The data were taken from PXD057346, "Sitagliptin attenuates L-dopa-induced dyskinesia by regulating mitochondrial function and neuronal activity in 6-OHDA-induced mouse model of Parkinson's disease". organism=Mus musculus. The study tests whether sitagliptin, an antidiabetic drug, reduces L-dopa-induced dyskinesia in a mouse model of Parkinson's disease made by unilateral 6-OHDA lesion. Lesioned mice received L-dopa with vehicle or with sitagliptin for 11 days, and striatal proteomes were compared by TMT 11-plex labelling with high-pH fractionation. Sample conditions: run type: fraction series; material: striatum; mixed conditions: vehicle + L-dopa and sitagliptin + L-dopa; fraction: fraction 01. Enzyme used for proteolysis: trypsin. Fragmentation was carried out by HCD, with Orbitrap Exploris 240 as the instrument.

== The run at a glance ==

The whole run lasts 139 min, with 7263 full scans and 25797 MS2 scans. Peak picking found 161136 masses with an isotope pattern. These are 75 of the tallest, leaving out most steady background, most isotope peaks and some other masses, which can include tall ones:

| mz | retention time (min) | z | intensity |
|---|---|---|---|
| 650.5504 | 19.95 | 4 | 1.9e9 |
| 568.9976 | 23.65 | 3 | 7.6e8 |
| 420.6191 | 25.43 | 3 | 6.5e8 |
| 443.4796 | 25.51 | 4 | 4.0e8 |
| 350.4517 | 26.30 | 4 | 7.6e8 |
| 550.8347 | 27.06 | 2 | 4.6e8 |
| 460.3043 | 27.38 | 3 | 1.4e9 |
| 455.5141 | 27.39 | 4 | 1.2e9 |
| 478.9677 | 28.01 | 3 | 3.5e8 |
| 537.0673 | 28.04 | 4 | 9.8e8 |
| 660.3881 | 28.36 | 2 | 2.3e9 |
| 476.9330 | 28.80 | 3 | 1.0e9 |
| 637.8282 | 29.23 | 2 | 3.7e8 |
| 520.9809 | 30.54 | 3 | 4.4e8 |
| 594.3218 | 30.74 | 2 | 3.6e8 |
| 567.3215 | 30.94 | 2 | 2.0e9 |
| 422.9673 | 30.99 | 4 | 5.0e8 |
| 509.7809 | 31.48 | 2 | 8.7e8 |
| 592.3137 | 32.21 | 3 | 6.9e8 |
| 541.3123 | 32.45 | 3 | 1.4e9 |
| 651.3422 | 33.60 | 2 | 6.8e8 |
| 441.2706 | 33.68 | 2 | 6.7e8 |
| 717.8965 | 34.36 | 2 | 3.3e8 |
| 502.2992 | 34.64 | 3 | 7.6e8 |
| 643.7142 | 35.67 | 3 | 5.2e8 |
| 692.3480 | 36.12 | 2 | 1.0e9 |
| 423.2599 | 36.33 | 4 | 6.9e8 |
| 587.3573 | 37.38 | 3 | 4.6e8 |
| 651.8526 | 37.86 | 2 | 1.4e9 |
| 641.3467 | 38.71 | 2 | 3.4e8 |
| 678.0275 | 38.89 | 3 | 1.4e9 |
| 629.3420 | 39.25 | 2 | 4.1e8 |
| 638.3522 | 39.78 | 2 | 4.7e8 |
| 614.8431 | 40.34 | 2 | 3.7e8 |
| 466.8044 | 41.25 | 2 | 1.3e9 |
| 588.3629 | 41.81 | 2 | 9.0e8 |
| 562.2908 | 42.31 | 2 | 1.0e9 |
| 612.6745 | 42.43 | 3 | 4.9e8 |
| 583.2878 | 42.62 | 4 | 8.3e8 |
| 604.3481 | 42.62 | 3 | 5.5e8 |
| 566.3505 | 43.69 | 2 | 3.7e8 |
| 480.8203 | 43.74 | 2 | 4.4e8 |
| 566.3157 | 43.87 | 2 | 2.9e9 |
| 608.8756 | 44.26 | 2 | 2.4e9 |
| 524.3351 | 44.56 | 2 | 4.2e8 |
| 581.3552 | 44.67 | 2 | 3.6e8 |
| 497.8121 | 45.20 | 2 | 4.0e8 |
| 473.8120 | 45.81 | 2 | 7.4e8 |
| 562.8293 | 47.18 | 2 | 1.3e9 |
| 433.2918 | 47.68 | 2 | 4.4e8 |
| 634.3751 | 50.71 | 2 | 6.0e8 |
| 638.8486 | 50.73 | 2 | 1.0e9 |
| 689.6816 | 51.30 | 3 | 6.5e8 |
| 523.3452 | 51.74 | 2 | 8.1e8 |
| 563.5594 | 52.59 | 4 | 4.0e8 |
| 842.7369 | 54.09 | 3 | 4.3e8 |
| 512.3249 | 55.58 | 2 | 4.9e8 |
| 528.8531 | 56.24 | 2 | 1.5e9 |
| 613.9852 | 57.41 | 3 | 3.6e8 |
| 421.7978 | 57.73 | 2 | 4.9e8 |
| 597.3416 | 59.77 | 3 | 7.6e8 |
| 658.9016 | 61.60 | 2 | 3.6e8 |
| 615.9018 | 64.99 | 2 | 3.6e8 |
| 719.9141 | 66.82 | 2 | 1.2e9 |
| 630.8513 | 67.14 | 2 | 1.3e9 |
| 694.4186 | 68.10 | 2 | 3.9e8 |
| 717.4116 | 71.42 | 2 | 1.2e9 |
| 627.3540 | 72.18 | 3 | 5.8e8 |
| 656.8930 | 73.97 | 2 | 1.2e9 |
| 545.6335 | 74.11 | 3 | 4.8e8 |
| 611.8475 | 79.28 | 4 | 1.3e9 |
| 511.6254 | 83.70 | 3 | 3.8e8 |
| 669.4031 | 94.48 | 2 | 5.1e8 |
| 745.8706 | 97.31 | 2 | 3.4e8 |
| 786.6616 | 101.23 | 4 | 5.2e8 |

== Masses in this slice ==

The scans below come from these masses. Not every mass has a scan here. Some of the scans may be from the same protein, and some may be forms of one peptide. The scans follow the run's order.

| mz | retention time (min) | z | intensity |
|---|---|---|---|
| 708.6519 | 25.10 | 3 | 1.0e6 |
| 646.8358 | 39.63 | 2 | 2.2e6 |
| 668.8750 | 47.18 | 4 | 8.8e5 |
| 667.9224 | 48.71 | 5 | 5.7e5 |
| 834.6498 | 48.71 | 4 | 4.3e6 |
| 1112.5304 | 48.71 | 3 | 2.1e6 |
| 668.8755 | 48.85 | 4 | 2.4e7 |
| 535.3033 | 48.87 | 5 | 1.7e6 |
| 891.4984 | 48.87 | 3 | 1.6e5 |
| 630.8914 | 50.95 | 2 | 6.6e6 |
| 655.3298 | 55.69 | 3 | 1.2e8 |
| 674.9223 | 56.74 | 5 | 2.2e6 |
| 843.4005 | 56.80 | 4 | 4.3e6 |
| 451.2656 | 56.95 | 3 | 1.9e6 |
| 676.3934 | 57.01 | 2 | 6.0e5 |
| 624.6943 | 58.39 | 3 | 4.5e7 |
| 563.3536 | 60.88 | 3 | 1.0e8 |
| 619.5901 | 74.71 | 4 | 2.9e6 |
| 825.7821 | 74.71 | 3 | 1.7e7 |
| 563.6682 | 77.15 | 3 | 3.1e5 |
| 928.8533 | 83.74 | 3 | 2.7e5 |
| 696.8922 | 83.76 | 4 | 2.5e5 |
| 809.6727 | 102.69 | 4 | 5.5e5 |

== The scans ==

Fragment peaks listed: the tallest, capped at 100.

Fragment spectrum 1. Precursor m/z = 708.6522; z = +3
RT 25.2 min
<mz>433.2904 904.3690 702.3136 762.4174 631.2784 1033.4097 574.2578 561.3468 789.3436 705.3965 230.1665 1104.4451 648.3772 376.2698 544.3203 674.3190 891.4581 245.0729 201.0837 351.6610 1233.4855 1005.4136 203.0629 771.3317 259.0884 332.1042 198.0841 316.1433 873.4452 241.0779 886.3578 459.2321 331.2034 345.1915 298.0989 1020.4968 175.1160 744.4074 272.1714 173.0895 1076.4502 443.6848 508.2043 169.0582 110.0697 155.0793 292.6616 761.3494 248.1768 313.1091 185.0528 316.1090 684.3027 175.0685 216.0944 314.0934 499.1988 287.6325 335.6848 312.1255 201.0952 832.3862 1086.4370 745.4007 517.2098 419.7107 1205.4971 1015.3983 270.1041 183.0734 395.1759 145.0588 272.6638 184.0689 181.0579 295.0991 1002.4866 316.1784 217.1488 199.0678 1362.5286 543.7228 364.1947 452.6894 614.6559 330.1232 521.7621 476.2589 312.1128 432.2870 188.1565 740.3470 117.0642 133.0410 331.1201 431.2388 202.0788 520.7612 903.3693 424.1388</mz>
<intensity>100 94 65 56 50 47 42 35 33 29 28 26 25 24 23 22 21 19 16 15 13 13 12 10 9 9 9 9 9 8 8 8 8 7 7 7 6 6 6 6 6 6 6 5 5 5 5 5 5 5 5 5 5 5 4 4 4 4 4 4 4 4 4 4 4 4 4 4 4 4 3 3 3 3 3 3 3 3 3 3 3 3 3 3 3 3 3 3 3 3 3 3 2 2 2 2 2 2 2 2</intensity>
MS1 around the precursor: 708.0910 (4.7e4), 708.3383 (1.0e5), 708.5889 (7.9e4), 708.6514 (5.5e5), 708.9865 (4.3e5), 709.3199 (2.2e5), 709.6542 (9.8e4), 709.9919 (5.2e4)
What each peak is:
internal GS-CO 117.0642
internal GS 145.0588
internal EA-CO 173.0895
internal SD-CO 175.0685
internal EA-H2O 183.0734
internal GGS-H2O 184.0689
internal SD-H2O 185.0528
internal SQ-H2O 198.0841
internal EA 201.0837
internal GGS 202.0788
internal SD 203.0629
internal SQ 216.0944
y2 2+ 217.1488
cleaved tag 230.1665
internal EE-H2O 241.0779
internal DE 245.0729
internal EE 259.0884
y3-NH3 2+ 272.6638
internal DEA-H2O 298.0989
internal EAE-H2O 312.1128
internal SDE-H2O 314.0934
internal DEA 316.1090
y4-NH3 2+ 316.1784
internal EAE 330.1232
internal DGAS 331.1201
internal SDE 332.1042
b1 345.1915
y1 376.2698
a2 431.2388
y2 433.2904
b2 459.2321
y3-NH3 544.3203
y3 561.3468
b3 574.2578
b4 631.2784
y4 648.3772
a5 674.3190
b5-H2O 684.3027
b5 702.3136
y5 705.3965
y6-H2O 744.4074
a6 761.3494
y6 762.4174
b6-H2O 771.3317
b6 789.3436
y7-H2O 873.4452
b7-H2O 886.3578
y7 891.4581
b7 904.3690
y8-H2O 1002.4866
a8 1005.4136
b8-H2O 1015.3983
y8 1020.4968
b8 1033.4097
a9 1076.4502
b9-H2O 1086.4370
b9 1104.4451
a10 1205.4971
b10 1233.4855
b11 1362.5286
Interpretation: [TMT6plex]-DNDGASDEAEEGGSQGK[TMT6plex]
Est. probability: 99%
Lower-ranked matches: none
From: Protein phosphatase 1B (Ppm1b, Q99NF7)

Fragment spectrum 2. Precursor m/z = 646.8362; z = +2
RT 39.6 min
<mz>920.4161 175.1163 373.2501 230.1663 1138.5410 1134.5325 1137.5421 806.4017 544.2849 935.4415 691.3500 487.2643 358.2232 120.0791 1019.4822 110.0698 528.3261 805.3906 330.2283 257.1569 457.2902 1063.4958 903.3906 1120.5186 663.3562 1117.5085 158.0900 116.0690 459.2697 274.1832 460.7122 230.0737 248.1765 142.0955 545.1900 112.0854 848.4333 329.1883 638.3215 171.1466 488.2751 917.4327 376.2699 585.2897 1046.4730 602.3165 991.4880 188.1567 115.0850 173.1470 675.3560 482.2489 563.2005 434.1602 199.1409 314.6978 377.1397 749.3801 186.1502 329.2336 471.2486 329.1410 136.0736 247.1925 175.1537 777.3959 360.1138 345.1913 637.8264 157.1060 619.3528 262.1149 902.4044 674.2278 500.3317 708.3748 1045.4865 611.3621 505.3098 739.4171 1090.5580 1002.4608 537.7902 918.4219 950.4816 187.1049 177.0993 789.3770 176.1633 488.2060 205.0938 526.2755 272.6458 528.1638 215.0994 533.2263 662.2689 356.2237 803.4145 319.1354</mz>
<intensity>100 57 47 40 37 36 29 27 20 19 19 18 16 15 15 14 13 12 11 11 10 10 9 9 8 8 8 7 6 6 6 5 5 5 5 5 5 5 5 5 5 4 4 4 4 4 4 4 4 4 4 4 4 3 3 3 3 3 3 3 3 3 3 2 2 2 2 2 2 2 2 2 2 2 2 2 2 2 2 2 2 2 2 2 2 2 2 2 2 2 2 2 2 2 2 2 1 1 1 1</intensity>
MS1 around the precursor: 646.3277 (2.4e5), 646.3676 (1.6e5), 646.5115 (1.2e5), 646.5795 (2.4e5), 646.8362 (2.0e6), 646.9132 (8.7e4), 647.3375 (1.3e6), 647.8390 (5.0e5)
What each peak is:
Imm-R-NH3 112.0854
Imm-F 120.0791
y1-H2O 157.1060
y1-NH3 158.0900
internal VV-CO 171.1466
y1 175.1163
internal GF-CO 177.0993
internal DV-CO 187.1049
internal VV 199.1409
internal GF 205.0938
internal DV 215.0994
internal ND 230.0737
cleaved tag 230.1663
y2-NH3 257.1569
internal FN 262.1149
y2 274.1832
internal GFN 319.1354
internal NDV 329.1410
a1 330.2283
y3-NH3 356.2237
b1 358.2232
y3 373.2501
internal FND 377.1397
internal GFND 434.1602
a2 459.2697
y4-NH3 471.2486
b2 487.2643
y4 488.2751
b3-H2O 526.2755
b3 544.2849
y5-NH3 585.2897
y5 602.3165
precursor-H2O 2+ 637.8264
precursor-NH3 2+ 638.3215
a4 663.3562
b4 691.3500
y6 749.3801
a5 777.3959
y7-NH3 789.3770
b5 805.3906
y7 806.4017
b6-H2O 902.4044
b6-NH3 903.3906
y8-H2O 917.4327
y8-NH3 918.4219
b6 920.4161
y8 935.4415
a7 991.4880
b7-NH3 1002.4608
b7 1019.4822
Interpretation: [TMT6plex]-QEGFNDVVR
Est. probability: 99%
Lower-ranked matches: none
From: Glutamyl-tRNA(Gln) amidotransferase subunit A, mitochondrial (Qrsl1, Q9CZN8)

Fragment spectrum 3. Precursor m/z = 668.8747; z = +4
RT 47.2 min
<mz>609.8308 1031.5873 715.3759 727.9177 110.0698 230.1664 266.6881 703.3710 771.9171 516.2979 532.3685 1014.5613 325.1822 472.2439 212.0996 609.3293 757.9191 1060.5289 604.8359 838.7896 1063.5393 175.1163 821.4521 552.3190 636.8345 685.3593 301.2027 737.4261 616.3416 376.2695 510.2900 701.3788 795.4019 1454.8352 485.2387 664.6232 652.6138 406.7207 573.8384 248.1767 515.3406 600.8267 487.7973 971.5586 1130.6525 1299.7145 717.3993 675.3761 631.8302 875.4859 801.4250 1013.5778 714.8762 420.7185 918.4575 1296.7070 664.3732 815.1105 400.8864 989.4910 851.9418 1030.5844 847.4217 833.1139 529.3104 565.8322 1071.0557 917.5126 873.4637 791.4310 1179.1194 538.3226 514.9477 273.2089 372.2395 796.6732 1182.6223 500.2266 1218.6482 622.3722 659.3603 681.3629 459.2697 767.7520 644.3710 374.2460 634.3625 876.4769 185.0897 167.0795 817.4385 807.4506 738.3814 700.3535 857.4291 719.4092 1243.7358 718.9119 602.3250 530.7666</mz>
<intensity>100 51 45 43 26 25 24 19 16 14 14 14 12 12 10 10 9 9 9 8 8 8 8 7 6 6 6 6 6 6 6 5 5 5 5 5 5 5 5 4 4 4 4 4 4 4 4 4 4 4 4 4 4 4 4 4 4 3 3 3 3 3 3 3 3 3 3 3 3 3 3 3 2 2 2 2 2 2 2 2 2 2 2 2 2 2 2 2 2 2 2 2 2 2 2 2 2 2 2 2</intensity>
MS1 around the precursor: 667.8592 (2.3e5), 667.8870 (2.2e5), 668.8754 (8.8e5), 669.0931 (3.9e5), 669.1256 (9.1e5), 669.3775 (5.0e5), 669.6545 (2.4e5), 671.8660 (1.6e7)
What each peak is:
internal PS-H2O 167.0795
y1 175.1163
internal PS 185.0897
internal PN 212.0996
cleaved tag 230.1664
y2 2+ 266.6881
a1 273.2089
b1 301.2027
internal PNL 325.1822
b2 372.2395
b3 459.2697
b6 2+ 487.7973
internal PSISN[Deamidated] 500.2266
y2-NH3 515.3406
y2 532.3685
b7 2+ 552.3190
y8 2+ 565.8322
b8-H2O 2+ 600.8267
internal K[TMT6plex]ED 602.3250
b8 2+ 609.8308
y9 2+ 622.3722
precursor-H2O 4+ 664.3732
precursor-NH3 4+ 664.6232
internal TK[TMT6plex]ED 703.3710
b10 2+ 715.3759
y4-NH3 717.3993
y11-H2O 2+ 718.9119
y11-NH3 2+ 719.4092
y11 2+ 727.9177
y17 3+ 767.7520
b11 2+ 771.9171
y18 3+ 791.4310
b12 2+ 821.4521
y6-NH3 917.5126
y7-H2O 1013.5778
y7-NH3 1014.5613
y7 1031.5873
b17 2+ 1071.0557
y8 1130.6525
b8 1218.6482
y9 1243.7358
y11 1454.8352
Interpretation: [TMT6plex]-AASGTK[TMT6plex]EDPNLVPSISN[Deamidated]K[TMT6plex]R
Est. probability: 99%
Lower-ranked matches: none
From: Cytochrome c oxidase subunit 5B, mitochondrial (Cox5b, P19536)

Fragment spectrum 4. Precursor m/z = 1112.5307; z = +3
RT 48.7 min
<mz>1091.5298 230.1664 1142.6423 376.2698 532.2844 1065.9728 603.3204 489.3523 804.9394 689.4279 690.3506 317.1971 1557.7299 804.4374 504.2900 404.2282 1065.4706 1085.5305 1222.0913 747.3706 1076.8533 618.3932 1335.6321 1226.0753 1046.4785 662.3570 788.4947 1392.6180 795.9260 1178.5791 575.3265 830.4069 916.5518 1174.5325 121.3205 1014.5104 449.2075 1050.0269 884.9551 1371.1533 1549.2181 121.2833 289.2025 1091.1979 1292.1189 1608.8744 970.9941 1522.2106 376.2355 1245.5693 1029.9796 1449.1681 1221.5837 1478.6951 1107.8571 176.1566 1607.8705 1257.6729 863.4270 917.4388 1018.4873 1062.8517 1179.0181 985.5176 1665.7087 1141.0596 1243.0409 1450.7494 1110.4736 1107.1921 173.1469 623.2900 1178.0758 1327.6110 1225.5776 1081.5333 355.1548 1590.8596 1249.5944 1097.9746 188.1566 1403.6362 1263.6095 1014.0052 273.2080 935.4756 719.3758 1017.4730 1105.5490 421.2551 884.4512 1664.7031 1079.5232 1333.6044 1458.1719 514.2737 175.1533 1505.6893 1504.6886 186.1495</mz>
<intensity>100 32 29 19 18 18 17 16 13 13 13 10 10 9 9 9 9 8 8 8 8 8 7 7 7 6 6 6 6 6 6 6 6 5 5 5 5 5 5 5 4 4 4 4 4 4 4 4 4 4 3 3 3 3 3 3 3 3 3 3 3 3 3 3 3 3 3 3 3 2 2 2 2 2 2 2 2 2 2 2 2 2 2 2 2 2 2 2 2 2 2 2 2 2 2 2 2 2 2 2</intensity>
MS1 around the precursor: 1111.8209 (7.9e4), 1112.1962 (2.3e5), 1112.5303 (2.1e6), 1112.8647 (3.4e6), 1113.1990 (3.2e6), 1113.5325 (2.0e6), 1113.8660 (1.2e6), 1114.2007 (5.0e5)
What each peak is:
cleaved tag 230.1664
a1 289.2025
b1 317.1971
internal PEQ 355.1548
a2 376.2355
y1 376.2698
b2 404.2282
y2 489.3523
a3 504.2900
b3-H2O 514.2737
b3 532.2844
a4 575.3265
b4 603.3204
y3 618.3932
a5 662.3570
y4 689.4279
b5 690.3506
a6 719.3758
b6 747.3706
y5 788.4947
y12-NH3 2+ 795.9260
y12 2+ 804.4374
y12 2+ isotope 804.9394
b7-CH4SO 830.4069
y13 2+ 884.4512
y6 916.5518
b8-CH4SO 917.4388
y16 2+ 1014.0052
y16 2+ isotope 1014.5104
b9-CH4SO 1046.4785
precursor-CH4SO 3+ 1091.1979
b9 1110.4736
y8 1142.6423
b10-CH4SO 1174.5325
y19 2+ 1178.0758
y19 2+ isotope 1178.5791
y20 2+ 1221.5837
y20 2+ isotope 1222.0913
b11-CH4SO 1245.5693
y9 1257.6729
b13-CH4SO 1403.6362
y25-NH3 2+ 1458.1719
b14-CH4SO 1504.6886
b14-CH4SO isotope 1505.6893
y12 1607.8705
y12 isotope 1608.8744
b15-CH4SO 1664.7031
b15-CH4SO isotope 1665.7087
Interpretation: [TMT6plex]-SSQASGM[Oxidation]SEQASATC[Carbamidomethyl]PPRDPEQVAELK[TMT6plex]
Est. probability: 99%
Lower-ranked matches: none
From: General vesicular transport factor p115 (Uso1, Q9Z1Z0)

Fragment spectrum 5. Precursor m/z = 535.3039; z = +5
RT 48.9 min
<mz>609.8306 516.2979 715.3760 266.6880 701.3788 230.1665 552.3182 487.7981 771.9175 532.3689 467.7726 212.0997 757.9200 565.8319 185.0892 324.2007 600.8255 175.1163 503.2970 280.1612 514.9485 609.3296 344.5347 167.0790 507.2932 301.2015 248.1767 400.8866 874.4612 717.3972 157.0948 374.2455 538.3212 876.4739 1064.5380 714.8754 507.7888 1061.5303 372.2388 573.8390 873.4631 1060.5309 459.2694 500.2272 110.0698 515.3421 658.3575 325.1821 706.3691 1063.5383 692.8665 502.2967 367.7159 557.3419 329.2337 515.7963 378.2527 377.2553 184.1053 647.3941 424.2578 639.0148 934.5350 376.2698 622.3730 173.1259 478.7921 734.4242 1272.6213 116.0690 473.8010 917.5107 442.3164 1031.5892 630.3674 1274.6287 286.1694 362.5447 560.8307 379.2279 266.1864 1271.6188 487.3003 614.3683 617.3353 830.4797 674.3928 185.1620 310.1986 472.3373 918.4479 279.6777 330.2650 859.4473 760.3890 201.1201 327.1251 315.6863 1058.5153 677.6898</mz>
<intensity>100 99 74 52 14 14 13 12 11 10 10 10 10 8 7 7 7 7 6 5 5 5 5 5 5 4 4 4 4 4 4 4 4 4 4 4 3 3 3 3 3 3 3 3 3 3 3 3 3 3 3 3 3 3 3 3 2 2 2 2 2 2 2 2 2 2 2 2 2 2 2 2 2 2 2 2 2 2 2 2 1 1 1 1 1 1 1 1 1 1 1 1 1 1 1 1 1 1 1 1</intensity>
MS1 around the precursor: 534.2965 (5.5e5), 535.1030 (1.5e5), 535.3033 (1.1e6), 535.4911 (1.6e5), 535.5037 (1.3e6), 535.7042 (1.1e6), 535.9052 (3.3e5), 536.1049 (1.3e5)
Same neutral mass as scan 3, in a different charge state, but 2 min later. Shared peaks include scan 3's b10 2+, b11 2+, y1, y2, y2 2+, y7, y8 2+ and y9 2+.
What each peak is:
internal PS-CO 157.0948
internal PS-H2O 167.0790
internal SI-CO 173.1259
y1 175.1163
internal PN-CO 184.1053
internal PS 185.0892
internal SI 201.1201
internal PN 212.0997
cleaved tag 230.1665
y2 2+ 266.6880
b1 301.2015
y3-NH3 2+ 315.6863
y3 2+ 324.2007
internal PNL 325.1821
internal DPN 327.1251
y7 3+ 344.5347
y4 2+ 367.7159
b2 372.2388
y5 2+ 424.2578
b3 459.2694
y6 2+ 467.7726
b6-H2O 2+ 478.7921
internal K[TMT6plex]E 487.3003
b6 2+ 487.7981
internal PSISN[Deamidated] 500.2272
y7-H2O 2+ 507.2932
y7-NH3 2+ 507.7888
y2-NH3 515.3421
y2 532.3689
b7 2+ 552.3182
y8 2+ 565.8319
b8-H2O 2+ 600.8255
b8 2+ 609.8306
b5 617.3353
y9 2+ 622.3730
y3-NH3 630.3674
y3 647.3941
b9 2+ 658.3575
b10-H2O 2+ 706.3691
b10 2+ 715.3760
y4-NH3 717.3972
y4 734.4242
b11 2+ 771.9175
y5-NH3 830.4797
y6-NH3 917.5107
y6 934.5350
y7 1031.5892
Interpretation: [TMT6plex]-AASGTK[TMT6plex]EDPNLVPSISN[Deamidated]K[TMT6plex]R
Est. probability: 98%
Lower-ranked matches: none
From: Cytochrome c oxidase subunit 5B, mitochondrial (Cox5b, P19536)

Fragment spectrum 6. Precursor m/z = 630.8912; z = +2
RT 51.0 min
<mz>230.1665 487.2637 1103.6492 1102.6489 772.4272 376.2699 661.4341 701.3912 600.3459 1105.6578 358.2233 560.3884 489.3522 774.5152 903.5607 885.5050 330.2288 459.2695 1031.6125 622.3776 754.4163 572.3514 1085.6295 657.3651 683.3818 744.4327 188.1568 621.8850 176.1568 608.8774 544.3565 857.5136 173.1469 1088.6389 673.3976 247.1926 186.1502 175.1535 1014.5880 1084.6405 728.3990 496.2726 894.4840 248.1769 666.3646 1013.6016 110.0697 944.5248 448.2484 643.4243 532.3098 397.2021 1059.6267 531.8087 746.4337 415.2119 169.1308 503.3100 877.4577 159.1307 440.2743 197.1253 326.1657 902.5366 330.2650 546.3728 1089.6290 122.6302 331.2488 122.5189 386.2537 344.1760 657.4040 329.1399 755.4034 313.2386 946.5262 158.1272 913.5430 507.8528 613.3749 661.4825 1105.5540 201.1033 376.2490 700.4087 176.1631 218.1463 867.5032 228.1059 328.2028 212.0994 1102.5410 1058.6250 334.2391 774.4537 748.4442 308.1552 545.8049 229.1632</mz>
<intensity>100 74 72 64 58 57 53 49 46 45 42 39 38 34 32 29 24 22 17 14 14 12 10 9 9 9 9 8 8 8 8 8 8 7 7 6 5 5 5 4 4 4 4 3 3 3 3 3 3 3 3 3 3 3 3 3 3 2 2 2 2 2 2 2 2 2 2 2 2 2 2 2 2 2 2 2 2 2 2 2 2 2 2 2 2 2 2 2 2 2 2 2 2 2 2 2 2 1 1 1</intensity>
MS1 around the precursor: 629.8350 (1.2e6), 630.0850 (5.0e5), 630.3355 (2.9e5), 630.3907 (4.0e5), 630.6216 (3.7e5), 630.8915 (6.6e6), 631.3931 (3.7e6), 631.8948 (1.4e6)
What each peak is:
cleaved tag 230.1665
internal ELT-H2O 326.1657
a1 330.2288
internal ELT 344.1760
b1 358.2233
y1 376.2699
internal ELTA 415.2119
a2 459.2695
b2 487.2637
y2 489.3522
y3 560.3884
a3 572.3514
b3 600.3459
precursor-H2O 2+ 621.8850
precursor-NH3 2+ 622.3776
y4-H2O 643.4243
y4 661.4341
a4 673.3976
b4-H2O 683.3818
b4 701.3912
a5 744.4327
b5-H2O 754.4163
b5-NH3 755.4034
b5 772.4272
y5 774.5152
a6 857.5136
b6-H2O 867.5032
b6 885.5050
y6 903.5607
Interpretation: [TMT6plex]-QELTALK[TMT6plex]
Est. probability: 99%
Lower-ranked matches: none
From: General vesicular transport factor p115 (Uso1, Q9Z1Z0)

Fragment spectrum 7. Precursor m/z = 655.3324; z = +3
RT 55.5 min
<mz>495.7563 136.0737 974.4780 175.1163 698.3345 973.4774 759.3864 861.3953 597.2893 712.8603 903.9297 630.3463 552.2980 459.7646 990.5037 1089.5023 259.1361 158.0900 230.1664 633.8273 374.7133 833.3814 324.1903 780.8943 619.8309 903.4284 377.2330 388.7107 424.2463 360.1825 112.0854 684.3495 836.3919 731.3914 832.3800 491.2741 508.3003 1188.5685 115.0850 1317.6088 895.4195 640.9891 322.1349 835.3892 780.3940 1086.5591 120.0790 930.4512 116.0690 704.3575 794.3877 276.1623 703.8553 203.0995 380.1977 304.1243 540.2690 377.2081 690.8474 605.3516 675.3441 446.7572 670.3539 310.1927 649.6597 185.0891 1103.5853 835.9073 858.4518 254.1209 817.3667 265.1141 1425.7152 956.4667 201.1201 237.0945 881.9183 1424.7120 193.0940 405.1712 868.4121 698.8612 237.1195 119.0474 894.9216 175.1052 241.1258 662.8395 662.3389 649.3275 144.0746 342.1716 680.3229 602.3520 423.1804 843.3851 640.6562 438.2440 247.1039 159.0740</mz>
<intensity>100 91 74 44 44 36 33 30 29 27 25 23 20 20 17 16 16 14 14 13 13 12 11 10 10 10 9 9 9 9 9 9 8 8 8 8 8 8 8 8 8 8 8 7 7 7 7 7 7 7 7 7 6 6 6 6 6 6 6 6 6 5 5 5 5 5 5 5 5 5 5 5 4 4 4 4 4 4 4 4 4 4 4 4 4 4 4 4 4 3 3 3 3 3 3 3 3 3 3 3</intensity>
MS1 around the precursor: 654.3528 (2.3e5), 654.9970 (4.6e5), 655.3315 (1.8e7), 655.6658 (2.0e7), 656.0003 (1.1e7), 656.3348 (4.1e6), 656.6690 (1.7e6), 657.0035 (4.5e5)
What each peak is:
Imm-R-NH3 112.0854
Imm-F 120.0790
Imm-Y 136.0737
y1-NH3 158.0900
internal TG 159.0740
internal TT-CO 175.1052
y1 175.1163
internal TT-H2O 185.0891
internal TT 203.0995
cleaved tag 230.1664
internal YT-CO 237.1195
internal YT-H2O 247.1039
y2-NH3 259.1361
internal YT 265.1141
y2 276.1623
internal YTG-H2O 304.1243
internal YTG 322.1349
b3 2+ 324.1903
y3-NH3 360.1825
y3 377.2081
b1 377.2330
b4-NH3 2+ 380.1977
b4 2+ 388.7107
internal TGYT 423.1804
b5 2+ 438.2440
b2 491.2741
b6 2+ 495.7563
y4 540.2690
b7 2+ 552.2980
y5 597.2893
b3-NH3 630.3463
b8 2+ 633.8273
precursor-H2O 3+ 649.3275
precursor-NH3 3+ 649.6597
b9-H2O 2+ 675.3441
y6-H2O 680.3229
b9 2+ 684.3495
y6 698.3345
b10-H2O 2+ 703.8553
b10-H2O 2+ isotope 704.3575
b10 2+ 712.8603
b4-NH3 759.3864
b11 2+ 794.3877
b12-H2O 2+ 835.9073
y7-H2O 843.3851
b5-NH3 858.4518
y7 861.3953
y8-H2O 956.4667
b6-NH3 973.4774
y8 974.4780
b6 990.5037
b7-NH3 1086.5591
y9 1089.5023
b7 1103.5853
y10 1188.5685
y11 1317.6088
b10 1424.7120
b10 isotope 1425.7152
Interpretation: [TMT6plex]-FNREVDLYTGYTTR
Est. probability: 99%
Lower-ranked matches: none
From: cAMP and cAMP-inhibited cGMP 3',5'-cyclic phosphodiesterase 10A (Pde10a, Q8CA95)

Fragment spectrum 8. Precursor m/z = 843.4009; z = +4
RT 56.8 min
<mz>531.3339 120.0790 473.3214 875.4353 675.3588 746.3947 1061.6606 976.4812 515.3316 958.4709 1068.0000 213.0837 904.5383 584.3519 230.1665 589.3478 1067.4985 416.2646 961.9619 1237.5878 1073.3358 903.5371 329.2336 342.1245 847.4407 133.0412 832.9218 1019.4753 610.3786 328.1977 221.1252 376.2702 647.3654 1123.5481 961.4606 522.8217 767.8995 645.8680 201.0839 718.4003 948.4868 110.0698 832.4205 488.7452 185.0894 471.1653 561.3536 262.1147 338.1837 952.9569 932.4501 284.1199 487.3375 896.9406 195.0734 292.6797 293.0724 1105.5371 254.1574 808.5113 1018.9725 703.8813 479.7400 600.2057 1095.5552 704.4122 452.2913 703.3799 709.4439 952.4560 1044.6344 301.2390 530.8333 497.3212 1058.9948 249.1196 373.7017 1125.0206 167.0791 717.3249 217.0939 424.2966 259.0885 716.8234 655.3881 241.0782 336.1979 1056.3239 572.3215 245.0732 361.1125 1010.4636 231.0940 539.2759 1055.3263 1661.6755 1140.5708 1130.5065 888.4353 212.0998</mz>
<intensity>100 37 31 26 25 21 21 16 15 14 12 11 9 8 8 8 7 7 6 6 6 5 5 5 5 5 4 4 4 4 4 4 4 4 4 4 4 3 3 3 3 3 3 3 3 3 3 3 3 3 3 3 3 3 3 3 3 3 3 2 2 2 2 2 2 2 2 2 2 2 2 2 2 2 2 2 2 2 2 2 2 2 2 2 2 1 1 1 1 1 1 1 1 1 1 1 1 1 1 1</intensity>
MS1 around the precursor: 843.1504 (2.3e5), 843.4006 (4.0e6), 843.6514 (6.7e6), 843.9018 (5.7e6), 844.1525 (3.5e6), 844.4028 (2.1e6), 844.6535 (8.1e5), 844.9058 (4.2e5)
What each peak is:
Imm-H 110.0698
Imm-F 120.0790
Imm-C(cam) 133.0412
internal PD-CO 185.0894
internal AE 201.0839
internal NP 212.0998
internal PD 213.0837
internal TF-CO 221.1252
cleaved tag 230.1665
internal ET 231.0940
internal EE-H2O 241.0782
internal DE 245.0732
internal TF 249.1196
internal PR 254.1574
internal EE 259.0885
internal FN 262.1147
a1 301.2390
b1 329.2336
internal VVH 336.1979
internal PDE 342.1245
internal C[Carbamidomethyl]AE 361.1125
y1 376.2702
b2 416.2646
internal PRVV 452.2913
internal PDEE 471.1653
y2 473.3214
a3 487.3375
b3-H2O 497.3212
b3 515.3316
y7-NH3 2+ 522.8217
y7 2+ 531.3339
internal PRVVH 589.3478
internal PDEEE 600.2057
y3 610.3786
y9 2+ 645.8680
a4 647.3654
b4 675.3588
y10 2+ 703.3799
y10 2+ isotope 703.8813
y4 709.4439
a5 718.4003
b5 746.3947
y11 2+ 767.8995
y5 808.5113
y12 2+ 832.4205
y12 2+ isotope 832.9218
a6 847.4407
b6 875.4353
y13-NH3 2+ 888.4353
y13 2+ 896.9406
a7 948.4868
y14-H2O 2+ 952.4560
y14-H2O 2+ isotope 952.9569
b7-H2O 958.4709
y14 2+ 961.4606
y14 2+ isotope 961.9619
b7 976.4812
y15-NH3 2+ 1010.4636
y15 2+ 1018.9725
y15 2+ isotope 1019.4753
y7-NH3 1044.6344
y16-NH3 2+ 1058.9948
y7 1061.6606
y16 2+ 1067.4985
y16 2+ isotope 1068.0000
a8 1095.5552
b8-H2O 1105.5371
b8 1123.5481
b9 1237.5878
Interpretation: [TMT6plex]-VSVC[Carbamidomethyl]AETFNPDEEEEDNDPRVVHPK[TMT6plex]
Est. probability: 99%
Lower-ranked matches: none
From: cAMP-dependent protein kinase type II-alpha regulatory subunit (Prkar2a, P12367)

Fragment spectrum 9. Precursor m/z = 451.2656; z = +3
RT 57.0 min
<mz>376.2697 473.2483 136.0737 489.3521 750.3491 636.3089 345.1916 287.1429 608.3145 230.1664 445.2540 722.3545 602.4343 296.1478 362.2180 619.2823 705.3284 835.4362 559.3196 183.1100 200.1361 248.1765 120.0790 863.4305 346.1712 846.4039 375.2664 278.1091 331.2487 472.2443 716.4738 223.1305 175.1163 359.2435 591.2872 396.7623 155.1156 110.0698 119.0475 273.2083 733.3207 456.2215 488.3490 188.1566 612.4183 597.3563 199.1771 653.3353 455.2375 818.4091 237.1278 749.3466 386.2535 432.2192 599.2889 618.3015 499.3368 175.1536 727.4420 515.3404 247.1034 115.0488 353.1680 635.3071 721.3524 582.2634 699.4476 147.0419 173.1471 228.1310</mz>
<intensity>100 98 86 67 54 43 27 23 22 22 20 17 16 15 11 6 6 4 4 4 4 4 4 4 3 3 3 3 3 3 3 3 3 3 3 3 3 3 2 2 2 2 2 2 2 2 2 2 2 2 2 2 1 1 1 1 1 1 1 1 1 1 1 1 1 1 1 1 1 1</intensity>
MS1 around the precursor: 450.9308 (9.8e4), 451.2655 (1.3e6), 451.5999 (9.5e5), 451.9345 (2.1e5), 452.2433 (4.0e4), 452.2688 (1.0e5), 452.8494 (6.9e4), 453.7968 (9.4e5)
What each peak is:
Imm-Y 136.0737
internal NL-CO 200.1361
internal NL 228.1310
cleaved tag 230.1664
internal YN 278.1091
b1 345.1916
y1-NH3 359.2435
y1 376.2697
a2 445.2540
b2-H2O 455.2375
b2-NH3 456.2215
b2 473.2483
y2 489.3521
y3 602.4343
a3 608.3145
b3-H2O 618.3015
b3-NH3 619.2823
b3 636.3089
y4-NH3 699.4476
y4 716.4738
a4 722.3545
b4-NH3 733.3207
b4 750.3491
a5 835.4362
b5-NH3 846.4039
b5 863.4305
Interpretation: [TMT6plex]-DQYNLLK[TMT6plex]
Est. probability: 99%
Lower-ranked matches: none
From: General vesicular transport factor p115 (Uso1, Q9Z1Z0)

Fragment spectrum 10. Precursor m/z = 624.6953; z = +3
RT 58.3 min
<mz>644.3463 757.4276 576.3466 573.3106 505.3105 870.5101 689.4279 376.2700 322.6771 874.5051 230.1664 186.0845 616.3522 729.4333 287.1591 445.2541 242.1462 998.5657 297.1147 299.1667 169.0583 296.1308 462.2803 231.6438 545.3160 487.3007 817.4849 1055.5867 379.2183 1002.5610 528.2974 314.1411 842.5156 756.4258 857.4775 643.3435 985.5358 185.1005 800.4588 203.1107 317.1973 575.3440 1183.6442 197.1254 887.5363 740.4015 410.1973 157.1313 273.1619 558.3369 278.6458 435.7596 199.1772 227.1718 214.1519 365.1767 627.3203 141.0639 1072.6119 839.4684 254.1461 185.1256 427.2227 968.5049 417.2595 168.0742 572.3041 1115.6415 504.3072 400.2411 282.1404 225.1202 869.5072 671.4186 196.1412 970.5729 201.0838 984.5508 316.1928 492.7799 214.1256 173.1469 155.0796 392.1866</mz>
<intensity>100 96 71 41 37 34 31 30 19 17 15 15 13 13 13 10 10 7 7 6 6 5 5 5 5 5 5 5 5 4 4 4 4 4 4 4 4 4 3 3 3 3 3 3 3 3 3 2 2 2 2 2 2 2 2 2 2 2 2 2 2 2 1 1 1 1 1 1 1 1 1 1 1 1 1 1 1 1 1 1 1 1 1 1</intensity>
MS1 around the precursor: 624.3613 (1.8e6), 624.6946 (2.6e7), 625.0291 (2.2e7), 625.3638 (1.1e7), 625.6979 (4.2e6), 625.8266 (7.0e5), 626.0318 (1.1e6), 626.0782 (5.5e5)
What each peak is:
internal AL-CO 157.1313
internal AL 185.1256
internal QG 186.0845
internal LL-CO 199.1772
internal AE 201.0838
internal LQ-CO 214.1519
internal LL 227.1718
cleaved tag 230.1664
internal LQ 242.1462
internal LQG 299.1667
internal QGQ 314.1411
b1 317.1973
y1 376.2700
y5-H2O 2+ 400.2411
a2 417.2595
internal LQGQ 427.2227
b2 445.2541
y2-H2O 487.3007
y7-H2O 2+ 492.7799
y2 505.3105
a3 545.3160
y3-H2O 558.3369
b3 573.3106
y3 576.3466
a4 616.3522
b4-NH3 627.3203
b4 644.3463
y4-H2O 671.4186
y4 689.4279
a5 729.4333
b5-NH3 740.4015
b5 757.4276
y5-NH3 800.4588
y5 817.4849
a6 842.5156
y6-NH3 857.4775
b6 870.5101
y6 874.5051
a7 970.5729
y7-H2O 984.5508
y7-NH3 985.5358
b7 998.5657
y7 1002.5610
b8 1055.5867
y8 1115.6415
b9 1183.6442
Interpretation: [TMT6plex]-SQQALLQGQLAEK[TMT6plex]
Est. probability: 99%
Lower-ranked matches: none
From: General vesicular transport factor p115 (Uso1, Q9Z1Z0)

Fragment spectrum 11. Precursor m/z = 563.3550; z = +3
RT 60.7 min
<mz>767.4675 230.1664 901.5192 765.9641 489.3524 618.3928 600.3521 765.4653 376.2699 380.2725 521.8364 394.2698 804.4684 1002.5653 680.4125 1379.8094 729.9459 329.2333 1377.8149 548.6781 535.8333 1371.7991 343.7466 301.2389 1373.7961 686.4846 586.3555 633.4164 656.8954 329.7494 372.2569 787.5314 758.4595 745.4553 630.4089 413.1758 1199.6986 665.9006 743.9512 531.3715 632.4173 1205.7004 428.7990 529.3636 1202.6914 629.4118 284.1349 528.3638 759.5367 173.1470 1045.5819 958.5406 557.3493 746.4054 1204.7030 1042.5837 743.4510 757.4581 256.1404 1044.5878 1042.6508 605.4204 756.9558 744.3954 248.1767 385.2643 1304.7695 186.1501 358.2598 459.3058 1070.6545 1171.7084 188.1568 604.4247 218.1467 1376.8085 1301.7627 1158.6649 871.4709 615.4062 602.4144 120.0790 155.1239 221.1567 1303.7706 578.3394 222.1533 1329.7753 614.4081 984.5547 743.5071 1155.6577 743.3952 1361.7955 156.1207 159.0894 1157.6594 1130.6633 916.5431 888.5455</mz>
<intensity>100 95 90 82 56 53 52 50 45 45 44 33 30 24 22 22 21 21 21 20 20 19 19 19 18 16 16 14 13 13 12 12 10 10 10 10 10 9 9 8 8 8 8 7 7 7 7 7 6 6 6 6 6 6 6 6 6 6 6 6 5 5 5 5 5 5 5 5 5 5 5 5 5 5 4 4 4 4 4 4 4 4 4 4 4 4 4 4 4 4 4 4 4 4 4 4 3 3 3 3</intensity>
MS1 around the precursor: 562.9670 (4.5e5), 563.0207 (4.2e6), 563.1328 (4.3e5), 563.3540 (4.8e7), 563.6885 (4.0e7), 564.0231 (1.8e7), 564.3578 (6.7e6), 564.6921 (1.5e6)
What each peak is:
Imm-W 159.0894
cleaved tag 230.1664
a1 301.2389
b1 329.2333
b2 2+ 343.7466
y1-H2O 358.2598
y1 376.2699
b3-H2O 2+ 385.2643
b3 2+ 394.2698
internal PWE 413.1758
y2 489.3524
b5 2+ 535.8333
precursor-H2O 3+ 557.3493
b6 2+ 600.3521
y3 618.3928
b7 2+ 656.8954
y7 2+ 680.4125
b2 686.4846
a3 759.5367
b3 787.5314
y4 804.4684
y5 901.5192
y6-H2O 984.5547
y6 1002.5653
b5 1070.6545
a6 1171.7084
b6 1199.6986
Interpretation: [TMT6plex]-VK[TMT6plex]TPWELK[TMT6plex]
Est. probability: 99%
Lower-ranked matches: none
From: ATP synthase F(0) complex subunit 8 (Mtatp8, P03930)

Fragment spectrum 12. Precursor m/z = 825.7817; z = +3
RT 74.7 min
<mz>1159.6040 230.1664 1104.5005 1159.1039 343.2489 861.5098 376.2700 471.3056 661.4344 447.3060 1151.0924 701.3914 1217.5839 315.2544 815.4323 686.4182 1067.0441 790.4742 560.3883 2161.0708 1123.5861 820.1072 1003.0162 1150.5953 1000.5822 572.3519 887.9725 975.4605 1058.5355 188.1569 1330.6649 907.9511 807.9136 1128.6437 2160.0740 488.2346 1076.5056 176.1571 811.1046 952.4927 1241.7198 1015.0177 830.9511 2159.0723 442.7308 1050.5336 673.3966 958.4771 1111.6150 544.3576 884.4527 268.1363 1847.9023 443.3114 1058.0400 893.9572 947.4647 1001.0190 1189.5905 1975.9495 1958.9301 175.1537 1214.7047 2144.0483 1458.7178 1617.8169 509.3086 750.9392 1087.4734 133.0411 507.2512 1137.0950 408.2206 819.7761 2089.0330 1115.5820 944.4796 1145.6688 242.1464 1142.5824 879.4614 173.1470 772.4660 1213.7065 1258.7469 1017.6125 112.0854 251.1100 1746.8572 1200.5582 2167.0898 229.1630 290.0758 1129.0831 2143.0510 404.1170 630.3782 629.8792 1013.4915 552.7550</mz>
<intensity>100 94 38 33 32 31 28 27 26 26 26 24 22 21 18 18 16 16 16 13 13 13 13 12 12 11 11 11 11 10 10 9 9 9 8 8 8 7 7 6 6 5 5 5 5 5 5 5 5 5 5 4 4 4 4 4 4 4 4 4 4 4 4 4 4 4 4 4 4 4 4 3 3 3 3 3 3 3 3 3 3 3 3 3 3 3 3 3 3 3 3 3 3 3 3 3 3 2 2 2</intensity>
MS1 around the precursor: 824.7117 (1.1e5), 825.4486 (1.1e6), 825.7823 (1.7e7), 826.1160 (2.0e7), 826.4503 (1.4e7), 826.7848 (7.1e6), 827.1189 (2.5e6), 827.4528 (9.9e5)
What each peak is:
Imm-R-NH3 112.0854
Imm-C(cam) 133.0411
cleaved tag 230.1664
internal LQ 242.1464
internal C[Carbamidomethyl]E 290.0758
a1 315.2544
b1 343.2489
y1 376.2700
internal ENC[Carbamidomethyl] 404.1170
a2 443.3114
y2 447.3060
b2 471.3056
y7 2+ 509.3086
a3 544.3576
y3 560.3883
b3 572.3519
y9 2+ 629.8792
y9 2+ isotope 630.3782
y4 661.4344
a4 673.3966
y10 2+ 686.4182
b4 701.3914
y11 2+ 750.9392
y5-H2O 772.4660
y5 790.4742
b11 2+ 807.9136
b5 815.4323
precursor-H2O 3+ 819.7761
precursor-NH3 3+ 820.1072
y12 2+ 830.9511
y6 861.5098
y13-NH3 2+ 879.4614
y13 2+ 887.9725
b13 2+ 907.9511
a6 947.4647
y14 2+ 952.4927
b14 2+ 958.4771
b6 975.4605
y7-NH3 1000.5822
y15 2+ 1003.0162
b15 2+ 1015.0177
y7 1017.6125
b16 2+ 1050.5336
y16-H2O 2+ 1058.0400
y16-NH3 2+ 1058.5355
y16 2+ 1067.0441
a7 1076.5056
b7-NH3 1087.4734
b7 1104.5005
y8-NH3 1128.6437
y8 1145.6688
a8 1189.5905
b8-NH3 1200.5582
b8 1217.5839
y9-NH3 1241.7198
y9 1258.7469
b9 1330.6649
b10 1458.7178
Interpretation: [TMT6plex]-LQTENC[Carbamidomethyl]ELLQRAETLAK[TMT6plex]
Est. probability: 99%
Lower-ranked matches: none
From: General vesicular transport factor p115 (Uso1, Q9Z1Z0)

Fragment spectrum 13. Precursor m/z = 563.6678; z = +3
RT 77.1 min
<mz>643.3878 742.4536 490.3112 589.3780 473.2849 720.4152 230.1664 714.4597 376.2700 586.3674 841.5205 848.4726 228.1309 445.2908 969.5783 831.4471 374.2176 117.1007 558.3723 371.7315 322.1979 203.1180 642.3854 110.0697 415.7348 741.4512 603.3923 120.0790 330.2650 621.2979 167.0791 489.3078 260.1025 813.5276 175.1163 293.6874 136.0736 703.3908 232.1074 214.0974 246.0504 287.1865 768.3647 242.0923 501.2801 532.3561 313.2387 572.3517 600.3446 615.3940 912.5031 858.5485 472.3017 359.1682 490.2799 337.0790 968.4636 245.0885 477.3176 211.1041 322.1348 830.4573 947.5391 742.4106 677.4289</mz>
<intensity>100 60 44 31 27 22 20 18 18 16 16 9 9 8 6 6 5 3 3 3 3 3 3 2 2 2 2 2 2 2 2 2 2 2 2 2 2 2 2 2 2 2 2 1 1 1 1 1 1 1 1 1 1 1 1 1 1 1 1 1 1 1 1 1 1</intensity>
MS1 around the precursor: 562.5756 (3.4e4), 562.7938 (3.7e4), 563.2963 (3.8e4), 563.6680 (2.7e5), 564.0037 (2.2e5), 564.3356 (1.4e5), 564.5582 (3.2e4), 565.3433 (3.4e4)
What each peak is:
internal VQ 228.1309
cleaved tag 230.1664
internal QM-CO 232.1074
internal QM 260.1025
b1 287.1865
internal VQM 359.1682
b2 374.2176
y1 376.2700
a3 445.2908
y2-H2O 472.3017
b3 473.2849
y2 490.3112
a4 558.3723
y3-NH3 572.3517
b4 586.3674
y3 589.3780
y9-NH3 2+ 600.3446
a5 615.3940
b5 643.3878
y4-NH3 703.3908
a6 714.4597
y4 720.4152
b6 742.4536
a7 813.5276
y5-NH3 831.4471
b7 841.5205
y5 848.4726
y6 947.5391
b8 969.5783
Interpretation: [TMT6plex]-GSVIGVVQMVNK[TMT6plex]
Est. probability: 99%
Lower-ranked matches: none
From: cAMP and cAMP-inhibited cGMP 3',5'-cyclic phosphodiesterase 10A (Pde10a, Q8CA95)

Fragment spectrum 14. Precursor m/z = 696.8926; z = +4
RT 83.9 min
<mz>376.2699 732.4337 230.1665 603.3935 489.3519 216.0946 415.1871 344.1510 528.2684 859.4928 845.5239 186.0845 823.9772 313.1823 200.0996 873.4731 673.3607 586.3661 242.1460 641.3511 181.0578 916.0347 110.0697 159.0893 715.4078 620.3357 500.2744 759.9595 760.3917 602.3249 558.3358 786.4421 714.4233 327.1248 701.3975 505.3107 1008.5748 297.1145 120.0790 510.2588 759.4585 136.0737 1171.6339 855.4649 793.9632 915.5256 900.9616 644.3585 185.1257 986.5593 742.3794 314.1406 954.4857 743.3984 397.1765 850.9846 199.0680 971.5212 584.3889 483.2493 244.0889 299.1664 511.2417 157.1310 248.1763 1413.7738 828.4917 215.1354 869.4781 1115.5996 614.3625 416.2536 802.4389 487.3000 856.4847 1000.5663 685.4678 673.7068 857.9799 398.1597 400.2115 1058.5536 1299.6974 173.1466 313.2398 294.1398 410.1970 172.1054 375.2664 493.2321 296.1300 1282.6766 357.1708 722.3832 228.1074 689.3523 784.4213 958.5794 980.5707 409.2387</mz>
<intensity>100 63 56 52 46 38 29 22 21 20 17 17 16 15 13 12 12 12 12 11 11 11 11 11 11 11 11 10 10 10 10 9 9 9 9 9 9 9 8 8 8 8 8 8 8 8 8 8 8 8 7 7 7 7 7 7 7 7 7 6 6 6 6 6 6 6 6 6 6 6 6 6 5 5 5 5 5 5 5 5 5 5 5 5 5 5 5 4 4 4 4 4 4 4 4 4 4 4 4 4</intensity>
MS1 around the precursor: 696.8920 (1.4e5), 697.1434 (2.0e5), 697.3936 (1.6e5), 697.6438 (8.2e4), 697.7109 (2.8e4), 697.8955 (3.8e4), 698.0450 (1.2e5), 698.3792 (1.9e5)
What each peak is:
internal AL-CO 157.1310
internal QA-CO 172.1054
internal AL 185.1257
internal QG 186.0845
b2-NH3 199.0680
internal QA 200.0996
b2 216.0946
cleaved tag 230.1665
internal LQ 242.1460
internal EN 244.0889
internal LQG 299.1664
internal QAL 313.1823
internal QGQ 314.1406
b3-NH3 327.1248
b3 344.1510
internal IEN 357.1708
y1 376.2699
b4-H2O 397.1765
b4-NH3 398.1597
b4 415.1871
internal EK[TMT6plex] 487.3000
y2 489.3519
a5 500.2744
b5-H2O 510.2588
b5-NH3 511.2417
b5 528.2684
internal AEK[TMT6plex] 558.3358
y3-NH3 586.3661
internal EK[TMT6plex]D 602.3249
y3 603.3935
b6 641.3511
internal AEK[TMT6plex]D 673.3607
internal EK[TMT6plex]DS 689.3523
y4-H2O 714.4233
y15 3+ 715.4078
y4 732.4337
y9 2+ 759.4585
y9 2+ isotope 759.9595
y10 2+ 823.9772
y5-NH3 828.4917
y5 845.5239
y11-NH3 2+ 850.9846
y11 2+ 859.4928
y12 2+ 916.0347
b9 954.4857
y14 2+ 1008.5748
Interpretation: SQQALLQGQLAEK[TMT6plex]DSLIENLK[TMT6plex]
Est. probability: 99%
Lower-ranked matches: none
From: General vesicular transport factor p115 (Uso1, Q9Z1Z0)

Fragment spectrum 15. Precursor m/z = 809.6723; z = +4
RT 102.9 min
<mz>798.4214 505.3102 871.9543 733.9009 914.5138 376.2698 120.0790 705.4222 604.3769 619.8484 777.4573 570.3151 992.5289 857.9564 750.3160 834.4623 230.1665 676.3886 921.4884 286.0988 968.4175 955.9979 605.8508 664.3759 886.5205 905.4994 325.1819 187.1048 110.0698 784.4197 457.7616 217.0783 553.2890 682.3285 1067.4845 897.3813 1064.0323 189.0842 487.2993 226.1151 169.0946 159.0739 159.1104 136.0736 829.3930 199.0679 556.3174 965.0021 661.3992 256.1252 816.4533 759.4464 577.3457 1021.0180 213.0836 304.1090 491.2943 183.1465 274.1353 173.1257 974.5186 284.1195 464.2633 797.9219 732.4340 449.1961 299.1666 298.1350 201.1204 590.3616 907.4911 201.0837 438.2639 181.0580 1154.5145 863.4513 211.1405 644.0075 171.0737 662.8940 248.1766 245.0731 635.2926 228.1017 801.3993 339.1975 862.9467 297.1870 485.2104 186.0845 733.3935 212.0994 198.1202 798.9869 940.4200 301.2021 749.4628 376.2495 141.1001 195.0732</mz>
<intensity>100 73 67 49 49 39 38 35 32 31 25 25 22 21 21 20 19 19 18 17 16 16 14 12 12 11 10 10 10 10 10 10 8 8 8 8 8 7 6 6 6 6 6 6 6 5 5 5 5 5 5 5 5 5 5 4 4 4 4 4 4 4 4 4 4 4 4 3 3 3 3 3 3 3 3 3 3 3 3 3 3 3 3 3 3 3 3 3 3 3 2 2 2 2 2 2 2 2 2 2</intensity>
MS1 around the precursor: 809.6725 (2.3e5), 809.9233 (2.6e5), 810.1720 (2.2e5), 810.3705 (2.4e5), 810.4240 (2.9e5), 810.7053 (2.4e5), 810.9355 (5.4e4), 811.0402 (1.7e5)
What each peak is:
Imm-H 110.0698
Imm-F 120.0790
Imm-Y 136.0736
internal SA 159.0739
internal VS-CO 159.1104
internal VS-H2O 169.0946
internal LS-CO 173.1257
internal VS 187.1048
internal SE-CO 189.0842
internal PQ-CO 198.1202
internal SE-H2O 199.0679
internal AE 201.0837
internal LS 201.1204
internal SE 217.0783
internal PQ 226.1151
cleaved tag 230.1665
internal DE 245.0731
internal SVS-H2O 256.1252
internal SVS 274.1353
internal SES-H2O 286.0988
b1 301.2021
internal SES 304.1090
internal PQV 325.1819
y1 376.2698
internal PQVL 438.2639
b6 2+ 457.7616
b2 464.2633
y2-H2O 487.2993
y2 505.3102
internal PQVLD 553.2890
b8 2+ 570.3151
b3 577.3457
y3 604.3769
b9 2+ 619.8484
b4 664.3759
b10 2+ 676.3886
internal PQVLDE 682.3285
y4 705.4222
b11 2+ 733.9009
a5 749.4628
b5-H2O 759.4464
b5 777.4573
b12 2+ 798.4214
y5-H2O 816.4533
y5 834.4623
b13-H2O 2+ 862.9467
b13-H2O 2+ isotope 863.4513
b13 2+ 871.9543
a6 886.5205
y6 905.4994
b6 914.5138
b14 2+ 921.4884
b15-H2O 2+ 955.9979
b15 2+ 965.0021
y7-H2O 974.5186
y7 992.5289
b16-NH3 2+ 1021.0180
b17-H2O 2+ 1064.0323
Interpretation: [TMT6plex]-AYLSLHPQVLDEFVSESVSAETVEK[TMT6plex]
Est. probability: 99%
Lower-ranked matches: none
From: cAMP and cAMP-inhibited cGMP 3',5'-cyclic phosphodiesterase 10A (Pde10a, Q8CA95)
Probable second peptide in the scan: [TMT6plex]-STGC[Carbamidomethyl]DFAVSPNLM[Oxidation]PMQQIST (3+), giving b4 635.2926, b5 750.3160, b6 897.3813, b7 968.4175, b8 1067.4845, b9 1154.5145

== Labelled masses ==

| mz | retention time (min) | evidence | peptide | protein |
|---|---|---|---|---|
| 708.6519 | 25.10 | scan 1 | [TMT6plex]-DNDGASDEAEEGGSQGK[TMT6plex] | Ppm1b |
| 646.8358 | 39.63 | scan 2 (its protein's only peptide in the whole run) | [TMT6plex]-QEGFNDVVR | Qrsl1 (rests on one peptide) |
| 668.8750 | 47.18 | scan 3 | [TMT6plex]-AASGTK[TMT6plex]EDPNLVPSISN[Deamidated]K[TMT6plex]R | Cox5b |
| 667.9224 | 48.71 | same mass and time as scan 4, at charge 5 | [TMT6plex]-SSQASGM[Oxidation]SEQASATC[Carbamidomethyl]PPRDPEQVAELK[TMT6plex] | Uso1 |
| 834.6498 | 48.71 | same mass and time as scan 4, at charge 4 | [TMT6plex]-SSQASGM[Oxidation]SEQASATC[Carbamidomethyl]PPRDPEQVAELK[TMT6plex] | Uso1 |
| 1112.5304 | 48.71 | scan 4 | [TMT6plex]-SSQASGM[Oxidation]SEQASATC[Carbamidomethyl]PPRDPEQVAELK[TMT6plex] | Uso1 |
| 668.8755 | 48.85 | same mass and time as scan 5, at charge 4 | [TMT6plex]-AASGTK[TMT6plex]EDPNLVPSISN[Deamidated]K[TMT6plex]R | Cox5b |
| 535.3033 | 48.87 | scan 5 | [TMT6plex]-AASGTK[TMT6plex]EDPNLVPSISN[Deamidated]K[TMT6plex]R | Cox5b |
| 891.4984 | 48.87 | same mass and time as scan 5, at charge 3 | [TMT6plex]-AASGTK[TMT6plex]EDPNLVPSISN[Deamidated]K[TMT6plex]R | Cox5b |
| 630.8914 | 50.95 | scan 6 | [TMT6plex]-QELTALK[TMT6plex] | Uso1 |
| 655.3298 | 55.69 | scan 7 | [TMT6plex]-FNREVDLYTGYTTR | Pde10a |
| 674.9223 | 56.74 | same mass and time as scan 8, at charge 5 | [TMT6plex]-VSVC[Carbamidomethyl]AETFNPDEEEEDNDPRVVHPK[TMT6plex] | Prkar2a |
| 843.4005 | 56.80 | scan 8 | [TMT6plex]-VSVC[Carbamidomethyl]AETFNPDEEEEDNDPRVVHPK[TMT6plex] | Prkar2a |
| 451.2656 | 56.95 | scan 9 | [TMT6plex]-DQYNLLK[TMT6plex] | Uso1 |
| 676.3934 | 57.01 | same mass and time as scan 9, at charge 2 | [TMT6plex]-DQYNLLK[TMT6plex] | Uso1 |
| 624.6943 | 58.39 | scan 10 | [TMT6plex]-SQQALLQGQLAEK[TMT6plex] | Uso1 |
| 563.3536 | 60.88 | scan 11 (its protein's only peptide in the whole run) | [TMT6plex]-VK[TMT6plex]TPWELK[TMT6plex] | Mtatp8 (rests on one peptide) |
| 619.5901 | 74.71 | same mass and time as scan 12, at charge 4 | [TMT6plex]-LQTENC[Carbamidomethyl]ELLQRAETLAK[TMT6plex] | Uso1 |
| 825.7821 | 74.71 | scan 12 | [TMT6plex]-LQTENC[Carbamidomethyl]ELLQRAETLAK[TMT6plex] | Uso1 |
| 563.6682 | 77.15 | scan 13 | [TMT6plex]-GSVIGVVQMVNK[TMT6plex] | Pde10a |
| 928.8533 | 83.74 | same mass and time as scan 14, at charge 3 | SQQALLQGQLAEK[TMT6plex]DSLIENLK[TMT6plex] | Uso1 |
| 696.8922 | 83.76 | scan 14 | SQQALLQGQLAEK[TMT6plex]DSLIENLK[TMT6plex] | Uso1 |
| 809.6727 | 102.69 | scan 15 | [TMT6plex]-AYLSLHPQVLDEFVSESVSAETVEK[TMT6plex] | Pde10a |

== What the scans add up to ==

- Scans 4, 6, 9, 10, 12 and 14: 6 peptides of General vesicular transport factor p115 (Uso1, Q9Z1Z0). These scans cover residues 699-705, 744-798 and 811-827 of its 959 residues.
- Scans 7, 13 and 15: 3 peptides of cAMP and cAMP-inhibited cGMP 3',5'-cyclic phosphodiesterase 10A (Pde10a, Q8CA95). These scans cover residues 25-49, 356-369 and 380-391 of its 790 residues.